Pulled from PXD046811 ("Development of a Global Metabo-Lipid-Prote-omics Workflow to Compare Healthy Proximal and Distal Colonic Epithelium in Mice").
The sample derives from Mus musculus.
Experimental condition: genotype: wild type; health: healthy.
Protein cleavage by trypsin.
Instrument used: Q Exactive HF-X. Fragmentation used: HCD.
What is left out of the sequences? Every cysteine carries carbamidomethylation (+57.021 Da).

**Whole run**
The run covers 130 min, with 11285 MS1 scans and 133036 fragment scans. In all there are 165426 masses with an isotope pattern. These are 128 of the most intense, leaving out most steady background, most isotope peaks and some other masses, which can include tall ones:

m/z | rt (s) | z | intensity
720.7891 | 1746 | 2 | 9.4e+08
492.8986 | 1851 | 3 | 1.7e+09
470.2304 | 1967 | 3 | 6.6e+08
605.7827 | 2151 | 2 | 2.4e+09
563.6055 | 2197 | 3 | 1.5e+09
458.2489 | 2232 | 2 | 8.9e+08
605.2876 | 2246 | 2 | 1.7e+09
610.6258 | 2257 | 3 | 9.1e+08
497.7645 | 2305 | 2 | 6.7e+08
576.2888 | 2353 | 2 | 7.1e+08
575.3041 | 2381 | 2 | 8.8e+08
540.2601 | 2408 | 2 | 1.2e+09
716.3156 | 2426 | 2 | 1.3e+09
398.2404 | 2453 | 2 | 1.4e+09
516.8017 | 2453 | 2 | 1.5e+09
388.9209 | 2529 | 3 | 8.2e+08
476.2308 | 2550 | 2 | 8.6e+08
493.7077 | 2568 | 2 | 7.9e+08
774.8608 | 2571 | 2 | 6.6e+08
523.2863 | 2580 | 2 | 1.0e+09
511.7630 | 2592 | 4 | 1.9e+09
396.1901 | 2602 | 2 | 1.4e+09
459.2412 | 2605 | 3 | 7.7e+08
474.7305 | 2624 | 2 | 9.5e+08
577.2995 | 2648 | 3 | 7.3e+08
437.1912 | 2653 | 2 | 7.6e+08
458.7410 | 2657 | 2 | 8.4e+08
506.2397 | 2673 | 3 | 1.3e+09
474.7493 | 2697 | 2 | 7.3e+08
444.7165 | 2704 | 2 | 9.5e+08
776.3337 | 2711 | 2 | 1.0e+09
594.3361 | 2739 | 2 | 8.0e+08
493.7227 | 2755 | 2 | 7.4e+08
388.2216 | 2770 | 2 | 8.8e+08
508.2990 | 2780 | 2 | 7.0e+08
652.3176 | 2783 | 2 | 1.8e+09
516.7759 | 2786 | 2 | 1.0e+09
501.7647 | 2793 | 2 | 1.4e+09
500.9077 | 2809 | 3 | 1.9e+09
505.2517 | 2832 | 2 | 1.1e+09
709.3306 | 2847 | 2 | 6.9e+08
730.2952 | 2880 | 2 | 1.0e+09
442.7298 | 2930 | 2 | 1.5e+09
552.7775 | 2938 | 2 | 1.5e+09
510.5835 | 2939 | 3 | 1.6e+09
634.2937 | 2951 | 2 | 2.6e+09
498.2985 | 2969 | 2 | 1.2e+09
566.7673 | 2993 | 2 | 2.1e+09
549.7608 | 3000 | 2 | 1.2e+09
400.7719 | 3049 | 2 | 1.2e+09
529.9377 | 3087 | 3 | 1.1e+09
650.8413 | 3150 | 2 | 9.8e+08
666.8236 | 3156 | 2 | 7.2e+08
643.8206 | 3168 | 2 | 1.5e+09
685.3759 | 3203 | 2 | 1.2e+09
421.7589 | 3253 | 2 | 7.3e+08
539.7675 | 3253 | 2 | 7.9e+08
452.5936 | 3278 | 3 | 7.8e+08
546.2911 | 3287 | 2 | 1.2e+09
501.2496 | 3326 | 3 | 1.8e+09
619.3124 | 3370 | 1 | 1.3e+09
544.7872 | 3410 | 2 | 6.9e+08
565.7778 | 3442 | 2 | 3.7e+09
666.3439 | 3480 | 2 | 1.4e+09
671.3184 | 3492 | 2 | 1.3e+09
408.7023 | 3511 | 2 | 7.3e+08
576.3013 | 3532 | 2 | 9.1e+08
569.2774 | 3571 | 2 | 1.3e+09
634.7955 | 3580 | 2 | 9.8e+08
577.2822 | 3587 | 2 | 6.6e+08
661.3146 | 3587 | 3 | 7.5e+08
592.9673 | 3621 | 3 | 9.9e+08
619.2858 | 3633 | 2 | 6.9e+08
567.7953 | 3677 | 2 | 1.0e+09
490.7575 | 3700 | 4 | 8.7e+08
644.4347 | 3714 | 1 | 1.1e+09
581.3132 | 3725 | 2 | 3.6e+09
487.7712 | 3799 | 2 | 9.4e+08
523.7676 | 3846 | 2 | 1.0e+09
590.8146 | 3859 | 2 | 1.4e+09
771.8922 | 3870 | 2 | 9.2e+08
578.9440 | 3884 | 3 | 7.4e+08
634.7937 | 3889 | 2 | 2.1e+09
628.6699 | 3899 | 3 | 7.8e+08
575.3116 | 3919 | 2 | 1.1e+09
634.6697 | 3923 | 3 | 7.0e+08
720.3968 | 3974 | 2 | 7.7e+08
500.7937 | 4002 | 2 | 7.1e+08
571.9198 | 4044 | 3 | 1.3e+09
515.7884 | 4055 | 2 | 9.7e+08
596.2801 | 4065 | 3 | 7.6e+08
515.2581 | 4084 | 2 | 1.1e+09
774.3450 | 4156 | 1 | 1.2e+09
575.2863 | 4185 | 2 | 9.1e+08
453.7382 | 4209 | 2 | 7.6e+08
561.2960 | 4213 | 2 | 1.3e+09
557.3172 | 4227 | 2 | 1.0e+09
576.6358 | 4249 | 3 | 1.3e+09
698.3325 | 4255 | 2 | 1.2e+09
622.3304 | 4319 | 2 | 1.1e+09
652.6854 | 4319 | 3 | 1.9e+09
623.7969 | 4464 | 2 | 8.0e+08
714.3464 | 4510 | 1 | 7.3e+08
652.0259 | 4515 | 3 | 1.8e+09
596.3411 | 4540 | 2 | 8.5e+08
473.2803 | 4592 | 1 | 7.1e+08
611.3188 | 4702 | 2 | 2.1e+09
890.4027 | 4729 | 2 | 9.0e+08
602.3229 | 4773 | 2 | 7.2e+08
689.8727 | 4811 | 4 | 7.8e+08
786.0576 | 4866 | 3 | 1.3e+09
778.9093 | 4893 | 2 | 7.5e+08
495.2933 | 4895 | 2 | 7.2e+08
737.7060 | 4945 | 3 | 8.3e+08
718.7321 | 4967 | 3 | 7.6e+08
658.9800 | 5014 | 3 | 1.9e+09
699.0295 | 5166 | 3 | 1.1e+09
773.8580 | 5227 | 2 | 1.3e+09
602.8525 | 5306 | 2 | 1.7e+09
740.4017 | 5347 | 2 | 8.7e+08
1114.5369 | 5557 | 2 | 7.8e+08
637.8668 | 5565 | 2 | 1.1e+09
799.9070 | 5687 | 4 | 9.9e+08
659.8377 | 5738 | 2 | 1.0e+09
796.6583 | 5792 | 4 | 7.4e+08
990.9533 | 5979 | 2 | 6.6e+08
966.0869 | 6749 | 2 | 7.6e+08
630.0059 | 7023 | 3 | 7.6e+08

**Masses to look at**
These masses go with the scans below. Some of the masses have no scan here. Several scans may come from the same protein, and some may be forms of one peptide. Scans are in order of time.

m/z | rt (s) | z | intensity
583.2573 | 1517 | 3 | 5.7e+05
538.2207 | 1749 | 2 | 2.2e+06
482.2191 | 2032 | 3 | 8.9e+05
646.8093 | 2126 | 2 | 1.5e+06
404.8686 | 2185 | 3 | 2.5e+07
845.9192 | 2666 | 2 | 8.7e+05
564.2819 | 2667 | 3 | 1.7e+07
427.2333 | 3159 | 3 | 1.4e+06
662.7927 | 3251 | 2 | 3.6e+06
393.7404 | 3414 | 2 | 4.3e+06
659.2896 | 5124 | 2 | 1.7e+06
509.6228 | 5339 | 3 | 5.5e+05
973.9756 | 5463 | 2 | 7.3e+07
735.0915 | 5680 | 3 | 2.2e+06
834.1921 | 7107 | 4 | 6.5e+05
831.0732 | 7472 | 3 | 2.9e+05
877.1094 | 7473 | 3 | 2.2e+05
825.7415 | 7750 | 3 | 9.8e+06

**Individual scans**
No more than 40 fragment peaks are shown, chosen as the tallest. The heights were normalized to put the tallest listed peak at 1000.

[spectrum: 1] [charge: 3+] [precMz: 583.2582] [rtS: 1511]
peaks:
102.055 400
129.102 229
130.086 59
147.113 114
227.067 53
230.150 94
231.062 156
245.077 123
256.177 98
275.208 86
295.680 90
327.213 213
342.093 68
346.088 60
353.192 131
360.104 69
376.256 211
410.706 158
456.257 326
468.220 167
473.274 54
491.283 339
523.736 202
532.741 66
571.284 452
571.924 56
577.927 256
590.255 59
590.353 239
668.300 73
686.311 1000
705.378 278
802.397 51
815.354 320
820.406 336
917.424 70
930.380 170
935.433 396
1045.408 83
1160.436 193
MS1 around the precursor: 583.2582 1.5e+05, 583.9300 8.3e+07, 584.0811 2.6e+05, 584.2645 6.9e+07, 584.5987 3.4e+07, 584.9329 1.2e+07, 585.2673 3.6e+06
Peptide: DEDEGIPSENEEEKK
Match confidence: 70%
Source protein: A-kinase anchor protein 13 (Akap13, E9Q394), if the peptide is right
Annotated peaks: 102.055 = Imm-E, 129.102 = y1-H2O, 130.086 = y1-NH3, 147.113 = y1, 227.067 = b2-H2O, 245.077 = b2, 275.208 = y2, 342.093 = b3-H2O, 360.104 = b3, 686.311 = y12-NH3++
Likely interfering peptide: RVAEDDEDDDVDTKK (3+, m/z 583.93): 256.177 = b2, 327.213 = b3, 376.256 = y3, 456.257 = b4, 491.283 = y4, 571.284 = b5, 590.353 = y5, 705.378 = y6, 815.354 = b7, 820.406 = y7, 930.380 = b8, 935.433 = y8, 1045.408 = b9, 1160.436 = b10

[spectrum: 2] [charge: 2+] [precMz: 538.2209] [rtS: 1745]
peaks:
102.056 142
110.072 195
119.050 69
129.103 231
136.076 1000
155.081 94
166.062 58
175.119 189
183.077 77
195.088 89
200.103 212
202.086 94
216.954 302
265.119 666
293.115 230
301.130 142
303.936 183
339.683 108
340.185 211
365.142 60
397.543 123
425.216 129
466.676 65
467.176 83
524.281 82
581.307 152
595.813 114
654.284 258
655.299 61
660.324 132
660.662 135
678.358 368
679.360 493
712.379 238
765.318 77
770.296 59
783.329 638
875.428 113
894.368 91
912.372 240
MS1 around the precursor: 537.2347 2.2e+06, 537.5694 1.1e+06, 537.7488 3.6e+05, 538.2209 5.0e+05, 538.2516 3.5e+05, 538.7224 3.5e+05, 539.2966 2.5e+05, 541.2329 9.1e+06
Peptide: YEEDSYNR
Match confidence: 99%
Source protein: Farnesyl pyrophosphate synthase (Fdps, Q920E5)
Annotated peaks: 102.056 = Imm-E, 136.076 = Imm-Y, 175.119 = y1, 265.119 = a2, 293.115 = b2, 654.284 = y5, 765.318 = y6-H2O, 783.329 = y6, 894.368 = y7-H2O, 912.372 = y7

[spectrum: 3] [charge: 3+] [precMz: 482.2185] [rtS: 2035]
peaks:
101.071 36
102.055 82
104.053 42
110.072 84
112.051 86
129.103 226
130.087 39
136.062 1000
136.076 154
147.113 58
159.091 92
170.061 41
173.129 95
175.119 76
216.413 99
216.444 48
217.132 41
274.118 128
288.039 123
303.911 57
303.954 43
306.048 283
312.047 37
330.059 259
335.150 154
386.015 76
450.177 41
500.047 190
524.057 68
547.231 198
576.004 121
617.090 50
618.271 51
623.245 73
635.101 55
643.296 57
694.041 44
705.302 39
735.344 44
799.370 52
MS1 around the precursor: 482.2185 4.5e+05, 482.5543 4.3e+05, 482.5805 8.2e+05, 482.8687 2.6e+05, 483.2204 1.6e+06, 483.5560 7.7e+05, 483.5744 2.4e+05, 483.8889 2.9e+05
Peptide: WNRGEPSAPDCR
Match confidence: 99%
Source protein: Rho guanine nucleotide exchange factor 1 (Arhgef1, Q61210)
Annotated peaks: 102.055 = Imm-E, 159.091 = Imm-W, 175.119 = y1, 274.118 = y4++, 335.150 = y2, 450.177 = y3, 547.231 = y4, 618.271 = y5, 643.296 = b5, 705.302 = y6

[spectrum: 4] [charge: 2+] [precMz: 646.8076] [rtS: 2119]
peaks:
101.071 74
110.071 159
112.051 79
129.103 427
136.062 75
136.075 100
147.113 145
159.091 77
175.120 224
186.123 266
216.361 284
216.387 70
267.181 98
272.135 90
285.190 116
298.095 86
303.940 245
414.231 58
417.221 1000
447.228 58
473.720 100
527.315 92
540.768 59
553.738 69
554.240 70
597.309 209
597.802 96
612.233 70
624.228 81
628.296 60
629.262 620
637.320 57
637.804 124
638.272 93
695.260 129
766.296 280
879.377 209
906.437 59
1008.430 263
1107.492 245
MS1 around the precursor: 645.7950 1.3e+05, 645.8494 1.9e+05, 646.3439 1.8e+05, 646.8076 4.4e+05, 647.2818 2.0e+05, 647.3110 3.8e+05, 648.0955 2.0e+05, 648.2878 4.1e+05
Peptide: GKVELAAECCR
Match confidence: 99%
Source protein: Rho guanine nucleotide exchange factor 1 (Arhgef1, Q61210)
Annotated peaks: 175.120 = y1, 186.123 = b2, 267.181 = b3-H2O, 285.190 = b3, 414.231 = b4, 527.315 = b5, 554.240 = y9++, 624.228 = y4, 637.804 = precursor-H2O++, 695.260 = y5, 766.296 = y6, 879.377 = y7, 1008.430 = y8, 1107.492 = y9

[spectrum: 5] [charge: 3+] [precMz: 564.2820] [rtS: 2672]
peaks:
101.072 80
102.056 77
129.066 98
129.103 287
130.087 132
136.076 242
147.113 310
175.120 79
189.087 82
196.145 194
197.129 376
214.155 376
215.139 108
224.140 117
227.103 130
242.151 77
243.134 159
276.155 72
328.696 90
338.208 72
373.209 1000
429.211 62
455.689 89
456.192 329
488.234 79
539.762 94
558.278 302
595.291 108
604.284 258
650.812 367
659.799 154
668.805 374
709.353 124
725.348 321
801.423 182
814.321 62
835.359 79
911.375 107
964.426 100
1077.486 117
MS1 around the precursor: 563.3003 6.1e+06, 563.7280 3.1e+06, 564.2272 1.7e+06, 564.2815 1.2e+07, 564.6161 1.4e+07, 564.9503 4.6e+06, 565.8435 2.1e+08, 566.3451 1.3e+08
Peptide: QILEENYGQKDPEK
Match confidence: 99%
Source protein: Farnesyl pyrophosphate synthase (Fdps, Q920E5)
Annotated peaks: 101.072 = a1, 102.056 = Imm-E, 129.103 = y1-H2O, 130.087 = y1-NH3, 136.076 = Imm-Y, 147.113 = y1, 214.155 = a2, 215.139 = internal LE-CO, 224.140 = b2-H2O, 227.103 = internal PE, 242.151 = b2, 243.134 = internal LE, 276.155 = y2, 338.208 = b3-NH3, 373.209 = y3, 429.211 = internal GQKD, 488.234 = y4, 539.762 = y9++, 558.278 = precursor-H2O+++, 604.284 = y10++, 650.812 = b11-H2O++, 659.799 = y11-H2O++, 668.805 = y11++, 709.353 = b6-H2O, 725.348 = y12++

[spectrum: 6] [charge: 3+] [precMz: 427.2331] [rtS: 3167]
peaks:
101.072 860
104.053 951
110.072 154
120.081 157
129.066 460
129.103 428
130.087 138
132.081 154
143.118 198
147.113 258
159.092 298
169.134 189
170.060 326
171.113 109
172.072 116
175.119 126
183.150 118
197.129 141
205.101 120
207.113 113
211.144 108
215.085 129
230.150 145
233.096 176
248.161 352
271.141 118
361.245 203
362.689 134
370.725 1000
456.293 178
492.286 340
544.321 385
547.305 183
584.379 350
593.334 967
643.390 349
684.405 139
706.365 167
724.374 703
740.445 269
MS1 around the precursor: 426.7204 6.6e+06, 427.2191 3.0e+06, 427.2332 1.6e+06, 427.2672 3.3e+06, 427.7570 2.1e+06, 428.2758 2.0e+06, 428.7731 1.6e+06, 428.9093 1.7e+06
Peptide: WPDLHKNELK
Match confidence: 60%
Source protein: Mothers against decapentaplegic homolog 4 (Smad4, P97471), if the peptide is right
Annotated peaks: 110.072 = Imm-H, 129.103 = y1-H2O, 130.087 = y1-NH3, 147.113 = y1, 159.092 = Imm-W, 547.305 = y9++
Likely interfering peptide: GAMTMLTK (2+, m/z 426.72): 129.066 = b2, 248.161 = y2, 361.245 = y3, 492.286 = y4, 593.334 = y5, 724.374 = y6

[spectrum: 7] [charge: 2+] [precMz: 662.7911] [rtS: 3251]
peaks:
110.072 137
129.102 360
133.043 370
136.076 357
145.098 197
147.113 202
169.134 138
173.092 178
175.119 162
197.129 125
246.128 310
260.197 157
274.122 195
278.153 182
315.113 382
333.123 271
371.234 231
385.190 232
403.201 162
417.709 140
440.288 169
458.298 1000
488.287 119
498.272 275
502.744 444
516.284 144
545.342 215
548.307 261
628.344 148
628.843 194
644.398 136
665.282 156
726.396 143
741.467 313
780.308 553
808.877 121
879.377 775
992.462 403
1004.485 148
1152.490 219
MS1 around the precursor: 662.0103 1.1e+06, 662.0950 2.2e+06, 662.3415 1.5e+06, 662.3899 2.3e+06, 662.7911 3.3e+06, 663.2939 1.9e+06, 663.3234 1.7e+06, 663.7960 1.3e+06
Peptide: ATCLVDEEEMK
Match confidence: 99%
Source protein: Inter-alpha-trypsin inhibitor heavy chain H1 (Itih1, Q61702)
Annotated peaks: 129.102 = y1-H2O, 133.043 = Imm-C(cam), 145.098 = a2, 147.113 = y1, 173.092 = b2, 278.153 = y2, 315.113 = b3-H2O, 333.123 = b3, 665.282 = y5, 780.308 = y6, 879.377 = y7, 992.462 = y8, 1152.490 = y9

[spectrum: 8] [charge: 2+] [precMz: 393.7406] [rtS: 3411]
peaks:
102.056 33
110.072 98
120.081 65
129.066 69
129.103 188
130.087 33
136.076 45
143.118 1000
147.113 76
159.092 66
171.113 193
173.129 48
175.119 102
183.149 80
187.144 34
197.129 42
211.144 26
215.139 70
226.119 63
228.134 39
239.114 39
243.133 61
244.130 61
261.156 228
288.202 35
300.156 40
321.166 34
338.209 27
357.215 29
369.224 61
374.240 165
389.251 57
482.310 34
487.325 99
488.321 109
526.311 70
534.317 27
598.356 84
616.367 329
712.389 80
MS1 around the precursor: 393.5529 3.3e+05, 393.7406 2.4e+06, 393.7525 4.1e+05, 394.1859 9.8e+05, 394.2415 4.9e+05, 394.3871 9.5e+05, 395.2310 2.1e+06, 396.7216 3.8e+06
Peptide: GIEILNK
Match confidence: 99%
Source protein: Inter-alpha-trypsin inhibitor heavy chain H1 (Itih1, Q61702)
Annotated peaks: 102.056 = Imm-E, 129.103 = y1-H2O, 130.087 = y1-NH3, 143.118 = a2, 147.113 = y1, 171.113 = b2, 215.139 = internal IE-CO, 228.134 = internal LN, 243.133 = internal IE, 244.130 = y2-NH3, 261.156 = y2, 300.156 = b3, 357.215 = y3-NH3, 374.240 = y3, 487.325 = y4, 598.356 = y5-H2O, 616.367 = y5

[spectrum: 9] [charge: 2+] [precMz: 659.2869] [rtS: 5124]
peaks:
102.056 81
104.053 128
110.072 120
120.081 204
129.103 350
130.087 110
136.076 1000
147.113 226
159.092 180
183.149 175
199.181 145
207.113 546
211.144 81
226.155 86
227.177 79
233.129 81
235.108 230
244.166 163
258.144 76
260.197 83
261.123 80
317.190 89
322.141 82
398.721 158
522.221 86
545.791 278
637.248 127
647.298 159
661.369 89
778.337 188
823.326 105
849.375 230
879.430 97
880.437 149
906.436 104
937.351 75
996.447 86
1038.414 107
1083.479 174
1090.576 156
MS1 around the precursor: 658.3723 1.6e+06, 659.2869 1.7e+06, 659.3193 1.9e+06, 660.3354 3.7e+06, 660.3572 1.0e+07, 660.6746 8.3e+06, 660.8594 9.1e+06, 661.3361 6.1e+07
Peptide: AYSFAMGCWPK
Match confidence: 90%
Source protein: ERI1 exoribonuclease 3 (Eri3, Q8C460)
Annotated peaks: 104.053 = Imm-M, 120.081 = Imm-F, 129.103 = y1-H2O, 130.087 = y1-NH3, 136.076 = Imm-Y, 147.113 = y1, 159.092 = Imm-W, 207.113 = a2, 226.155 = y2-H2O, 235.108 = b2, 244.166 = y2, 322.141 = b3, 647.298 = y5, 778.337 = y6, 849.375 = y7, 996.447 = y8, 1083.479 = y9

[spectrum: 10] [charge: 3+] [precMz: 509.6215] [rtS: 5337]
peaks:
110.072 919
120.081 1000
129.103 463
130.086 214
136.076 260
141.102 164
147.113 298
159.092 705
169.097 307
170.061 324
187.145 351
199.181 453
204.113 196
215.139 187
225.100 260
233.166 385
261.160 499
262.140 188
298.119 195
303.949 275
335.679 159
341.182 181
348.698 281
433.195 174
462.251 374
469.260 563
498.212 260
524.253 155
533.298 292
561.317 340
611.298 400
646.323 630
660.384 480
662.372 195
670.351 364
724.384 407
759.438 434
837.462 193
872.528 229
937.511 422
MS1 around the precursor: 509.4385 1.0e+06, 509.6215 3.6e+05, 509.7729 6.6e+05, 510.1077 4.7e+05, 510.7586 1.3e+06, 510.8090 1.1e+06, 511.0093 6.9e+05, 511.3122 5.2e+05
Peptide: WQPDKLVVVWTR
Match confidence: 90%
Source protein: EH domain-binding protein 1-like protein 1 (Ehbp1l1, Q99MS7) (or a close relative)
Annotated peaks: 159.092 = Imm-W, 298.119 = b2-NH3, 341.182 = internal PDK, 462.251 = y3, 533.298 = b9++, 561.317 = y4, 660.384 = y5, 662.372 = y11-NH3++, 759.438 = y6, 872.528 = y7
Likely interfering peptide: LLSHCLLVTLASHHPADFTPAVHASLDK (6+, m/z 509.27): 147.113 = y1, 262.140 = y2, 611.298 = b5, 670.351 = y6, 837.462 = b7, 937.511 = y9

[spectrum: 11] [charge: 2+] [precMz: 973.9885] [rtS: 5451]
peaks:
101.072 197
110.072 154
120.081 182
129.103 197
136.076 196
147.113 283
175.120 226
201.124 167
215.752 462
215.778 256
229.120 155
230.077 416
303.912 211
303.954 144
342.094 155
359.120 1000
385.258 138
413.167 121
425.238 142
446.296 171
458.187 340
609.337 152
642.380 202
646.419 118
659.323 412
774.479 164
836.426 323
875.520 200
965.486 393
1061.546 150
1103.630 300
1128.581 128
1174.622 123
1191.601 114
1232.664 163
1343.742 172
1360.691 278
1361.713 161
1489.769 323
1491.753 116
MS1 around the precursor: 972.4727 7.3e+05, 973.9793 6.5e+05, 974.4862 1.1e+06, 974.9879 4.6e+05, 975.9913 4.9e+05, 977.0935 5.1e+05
Peptide: DNEVEQEDLTQSLSLVK
Match confidence: 90%
Source protein: A-kinase anchor protein 13 (Akap13, E9Q394)
Annotated peaks: 101.072 = Imm-Q, 129.103 = y1-H2O, 147.113 = y1, 201.124 = internal SL, 229.120 = internal EV, 230.077 = b2, 342.094 = b3-NH3, 359.120 = b3, 446.296 = y4, 458.187 = b4, 646.419 = y6, 774.479 = y7, 875.520 = y8, 1103.630 = y10, 1232.664 = y11, 1489.769 = y13

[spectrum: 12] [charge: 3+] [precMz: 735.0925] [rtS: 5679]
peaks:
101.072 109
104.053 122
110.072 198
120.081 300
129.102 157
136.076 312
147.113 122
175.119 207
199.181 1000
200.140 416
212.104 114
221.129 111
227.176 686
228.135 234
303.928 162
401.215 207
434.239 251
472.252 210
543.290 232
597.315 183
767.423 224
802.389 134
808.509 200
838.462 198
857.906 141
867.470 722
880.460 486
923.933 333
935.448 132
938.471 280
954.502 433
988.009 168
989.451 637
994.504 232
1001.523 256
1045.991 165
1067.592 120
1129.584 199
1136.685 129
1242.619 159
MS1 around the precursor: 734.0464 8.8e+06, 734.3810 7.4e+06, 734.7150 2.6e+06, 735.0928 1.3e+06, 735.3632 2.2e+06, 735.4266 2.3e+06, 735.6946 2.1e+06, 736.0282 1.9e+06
Peptide: LRPLLSQLGGTLSPNLAAPER
Match confidence: 90%
Source protein: Rho guanine nucleotide exchange factor 1 (Arhgef1, Q61210)
Annotated peaks: 101.072 = Imm-Q, 175.119 = y1, 228.135 = internal LGG, 401.215 = y3, 434.239 = y8++, 472.252 = y4, 543.290 = y5, 808.509 = b7, 867.470 = y8, 954.502 = y9, 1067.592 = y10, 1136.685 = b11

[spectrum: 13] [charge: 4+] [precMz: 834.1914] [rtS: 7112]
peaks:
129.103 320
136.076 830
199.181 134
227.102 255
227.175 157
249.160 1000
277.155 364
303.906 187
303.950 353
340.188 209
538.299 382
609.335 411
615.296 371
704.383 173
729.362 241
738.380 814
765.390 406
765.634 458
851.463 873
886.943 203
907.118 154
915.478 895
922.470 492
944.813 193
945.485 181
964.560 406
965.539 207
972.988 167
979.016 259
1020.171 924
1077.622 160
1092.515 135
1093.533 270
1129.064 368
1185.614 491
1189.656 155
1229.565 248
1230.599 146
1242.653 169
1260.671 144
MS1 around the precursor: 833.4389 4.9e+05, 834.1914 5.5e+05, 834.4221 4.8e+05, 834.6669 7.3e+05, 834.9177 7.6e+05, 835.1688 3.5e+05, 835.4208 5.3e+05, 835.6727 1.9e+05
Peptide: RGQICWYQKPGIGLDAINDALLLEASIYR
Match confidence: 90%
Source protein: Farnesyl pyrophosphate synthase (Fdps, Q920E5)
Annotated peaks: 136.076 = Imm-Y, 199.181 = internal LL-CO, 227.175 = internal LL, 249.160 = internal IY-CO, 277.155 = internal IY, 538.299 = y4, 609.335 = y5, 615.296 = b5, 729.362 = b19+++, 738.380 = y6, 851.463 = y7, 886.943 = b15++, 915.478 = y17-NH3++, 922.470 = b16++, 964.560 = y8, 979.016 = b17++, 1077.622 = y9, 1092.515 = b8, 1093.533 = b19++, 1129.064 = b20++, 1185.614 = b21++

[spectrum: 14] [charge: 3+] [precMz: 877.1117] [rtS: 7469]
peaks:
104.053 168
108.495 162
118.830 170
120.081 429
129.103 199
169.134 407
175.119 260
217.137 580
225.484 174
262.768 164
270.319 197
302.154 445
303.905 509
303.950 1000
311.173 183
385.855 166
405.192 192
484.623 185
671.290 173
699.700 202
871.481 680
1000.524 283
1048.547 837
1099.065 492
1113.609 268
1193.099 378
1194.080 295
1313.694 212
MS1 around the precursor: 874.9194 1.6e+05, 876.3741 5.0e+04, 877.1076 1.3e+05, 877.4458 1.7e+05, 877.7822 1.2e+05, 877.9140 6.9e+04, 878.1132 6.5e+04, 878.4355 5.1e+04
Peptide: LMGMTPWEQELSLLEPWIGKDR
Match confidence: 90%
Source protein: Rho guanine nucleotide exchange factor 1 (Arhgef1, Q61210)
Annotated peaks: 104.053 = Imm-M, 175.119 = y1, 217.137 = a2, 302.154 = b3, 871.481 = y7, 1000.524 = y8, 1048.547 = y17++, 1099.065 = y18++, 1113.609 = y9, 1193.099 = y20++

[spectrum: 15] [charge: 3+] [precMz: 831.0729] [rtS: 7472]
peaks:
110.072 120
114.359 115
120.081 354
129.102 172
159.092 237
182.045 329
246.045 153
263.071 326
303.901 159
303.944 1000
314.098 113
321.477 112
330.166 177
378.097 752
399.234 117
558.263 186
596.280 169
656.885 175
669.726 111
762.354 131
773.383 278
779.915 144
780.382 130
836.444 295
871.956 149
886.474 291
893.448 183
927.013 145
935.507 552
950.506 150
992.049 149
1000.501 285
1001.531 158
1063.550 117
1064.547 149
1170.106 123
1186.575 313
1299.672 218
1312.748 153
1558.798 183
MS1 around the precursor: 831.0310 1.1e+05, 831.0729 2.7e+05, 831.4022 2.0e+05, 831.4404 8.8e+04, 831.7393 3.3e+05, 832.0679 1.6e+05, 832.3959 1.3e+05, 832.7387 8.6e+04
Peptide: DM[Oxidation]DLTEVITGTLWNLSSHDSIK
Match confidence: 90%
Source protein: Catenin delta-1 (Ctnnd1, P30999)
Annotated peaks: 110.072 = Imm-H, 129.102 = y1-H2O, 159.092 = Imm-W, 263.071 = b2, 314.098 = b3-CH4SO, 330.166 = internal DLT, 378.097 = b3, 773.383 = y7, 836.444 = y15++, 886.474 = y8, 950.506 = y17++, 1000.501 = y9, 1186.575 = y10, 1299.672 = y11, 1558.798 = y14

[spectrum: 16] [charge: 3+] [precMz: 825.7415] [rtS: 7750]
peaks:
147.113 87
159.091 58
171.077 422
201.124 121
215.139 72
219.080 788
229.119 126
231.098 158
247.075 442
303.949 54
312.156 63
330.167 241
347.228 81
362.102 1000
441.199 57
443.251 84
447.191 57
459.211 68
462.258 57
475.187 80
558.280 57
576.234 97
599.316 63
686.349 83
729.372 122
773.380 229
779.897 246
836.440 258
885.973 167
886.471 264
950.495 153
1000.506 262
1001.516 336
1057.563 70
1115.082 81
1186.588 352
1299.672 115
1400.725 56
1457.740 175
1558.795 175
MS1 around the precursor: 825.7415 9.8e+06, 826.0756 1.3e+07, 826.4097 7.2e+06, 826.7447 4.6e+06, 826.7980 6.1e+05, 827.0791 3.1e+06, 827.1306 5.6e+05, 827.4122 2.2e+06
Against scan 15, this peptide measures about 15.99 Da lighter. Recurring here: scan 15's y7, y8, y9, y10, y11, y14, y15++ and y17++. Moved by the same mass: that scan's b2 to 247.075, b3 to 362.102.
Peptide: DMDLTEVITGTLWNLSSHDSIK
Match confidence: 99%
Source protein: Catenin delta-1 (Ctnnd1, P30999)
Annotated peaks: 147.113 = y1, 159.091 = Imm-W, 201.124 = internal LS, 215.139 = internal LT, 219.080 = a2, 229.119 = internal DL, 231.098 = internal TE, 247.075 = b2, 312.156 = internal DLT-H2O, 330.167 = internal DLT, 347.228 = y3, 362.102 = b3, 443.251 = internal LTEV, 447.191 = a4, 459.211 = internal DLTE, 462.258 = y4, 475.187 = b4, 576.234 = b5, 599.316 = y5, 686.349 = y6, 729.372 = y13++, 773.380 = y7, 779.897 = y14++, 836.440 = y15++, 885.973 = y16++, 886.471 = y8, 950.495 = y17++, 1000.506 = y9, 1057.563 = y19++, 1115.082 = y20++, 1186.588 = y10, 1299.672 = y11, 1400.725 = y12, 1457.740 = y13, 1558.795 = y14

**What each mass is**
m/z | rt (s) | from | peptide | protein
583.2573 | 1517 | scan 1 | DEDEGIPSENEEEKK (uncertain) | Akap13, if the peptide is right
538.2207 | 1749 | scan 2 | YEEDSYNR | Fdps
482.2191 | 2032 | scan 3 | WNRGEPSAPDCR | Arhgef1
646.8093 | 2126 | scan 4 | GKVELAAECCR | Arhgef1
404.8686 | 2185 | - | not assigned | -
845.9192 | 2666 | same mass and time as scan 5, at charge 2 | QILEENYGQKDPEK | Fdps
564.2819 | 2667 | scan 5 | QILEENYGQKDPEK | Fdps
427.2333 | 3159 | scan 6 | WPDLHKNELK (uncertain) | Smad4, if the peptide is right
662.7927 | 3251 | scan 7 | ATCLVDEEEMK | Itih1
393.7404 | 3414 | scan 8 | GIEILNK | Itih1
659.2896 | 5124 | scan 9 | AYSFAMGCWPK | Eri3
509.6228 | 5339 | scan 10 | WQPDKLVVVWTR | Ehbp1l1 (or a close relative)
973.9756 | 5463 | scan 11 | DNEVEQEDLTQSLSLVK | Akap13
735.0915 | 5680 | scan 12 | LRPLLSQLGGTLSPNLAAPER | Arhgef1
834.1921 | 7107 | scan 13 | RGQICWYQKPGIGLDAINDALLLEASIYR | Fdps
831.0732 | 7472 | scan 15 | DM[Oxidation]DLTEVITGTLWNLSSHDSIK | Ctnnd1
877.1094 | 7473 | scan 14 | LMGMTPWEQELSLLEPWIGKDR | Arhgef1
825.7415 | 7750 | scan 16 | DMDLTEVITGTLWNLSSHDSIK | Ctnnd1

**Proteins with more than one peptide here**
- Scans 2, 5 and 13: 3 peptides of Farnesyl pyrophosphate synthase (Fdps, Q920E5). These scans cover residues 113-141, 284-297 and 317-324 of its 353 residues.
- Scans 3, 4, 12 and 14: 4 peptides of Rho guanine nucleotide exchange factor 1 (Arhgef1, Q61210). These scans cover residues 160-181, 272-283, 585-595 and 893-913 of its 920 residues.
- Scans 7 and 8: 2 peptides of Inter-alpha-trypsin inhibitor heavy chain H1 (Itih1, Q61702). These scans cover residues 374-380 and 535-545 of its 907 residues.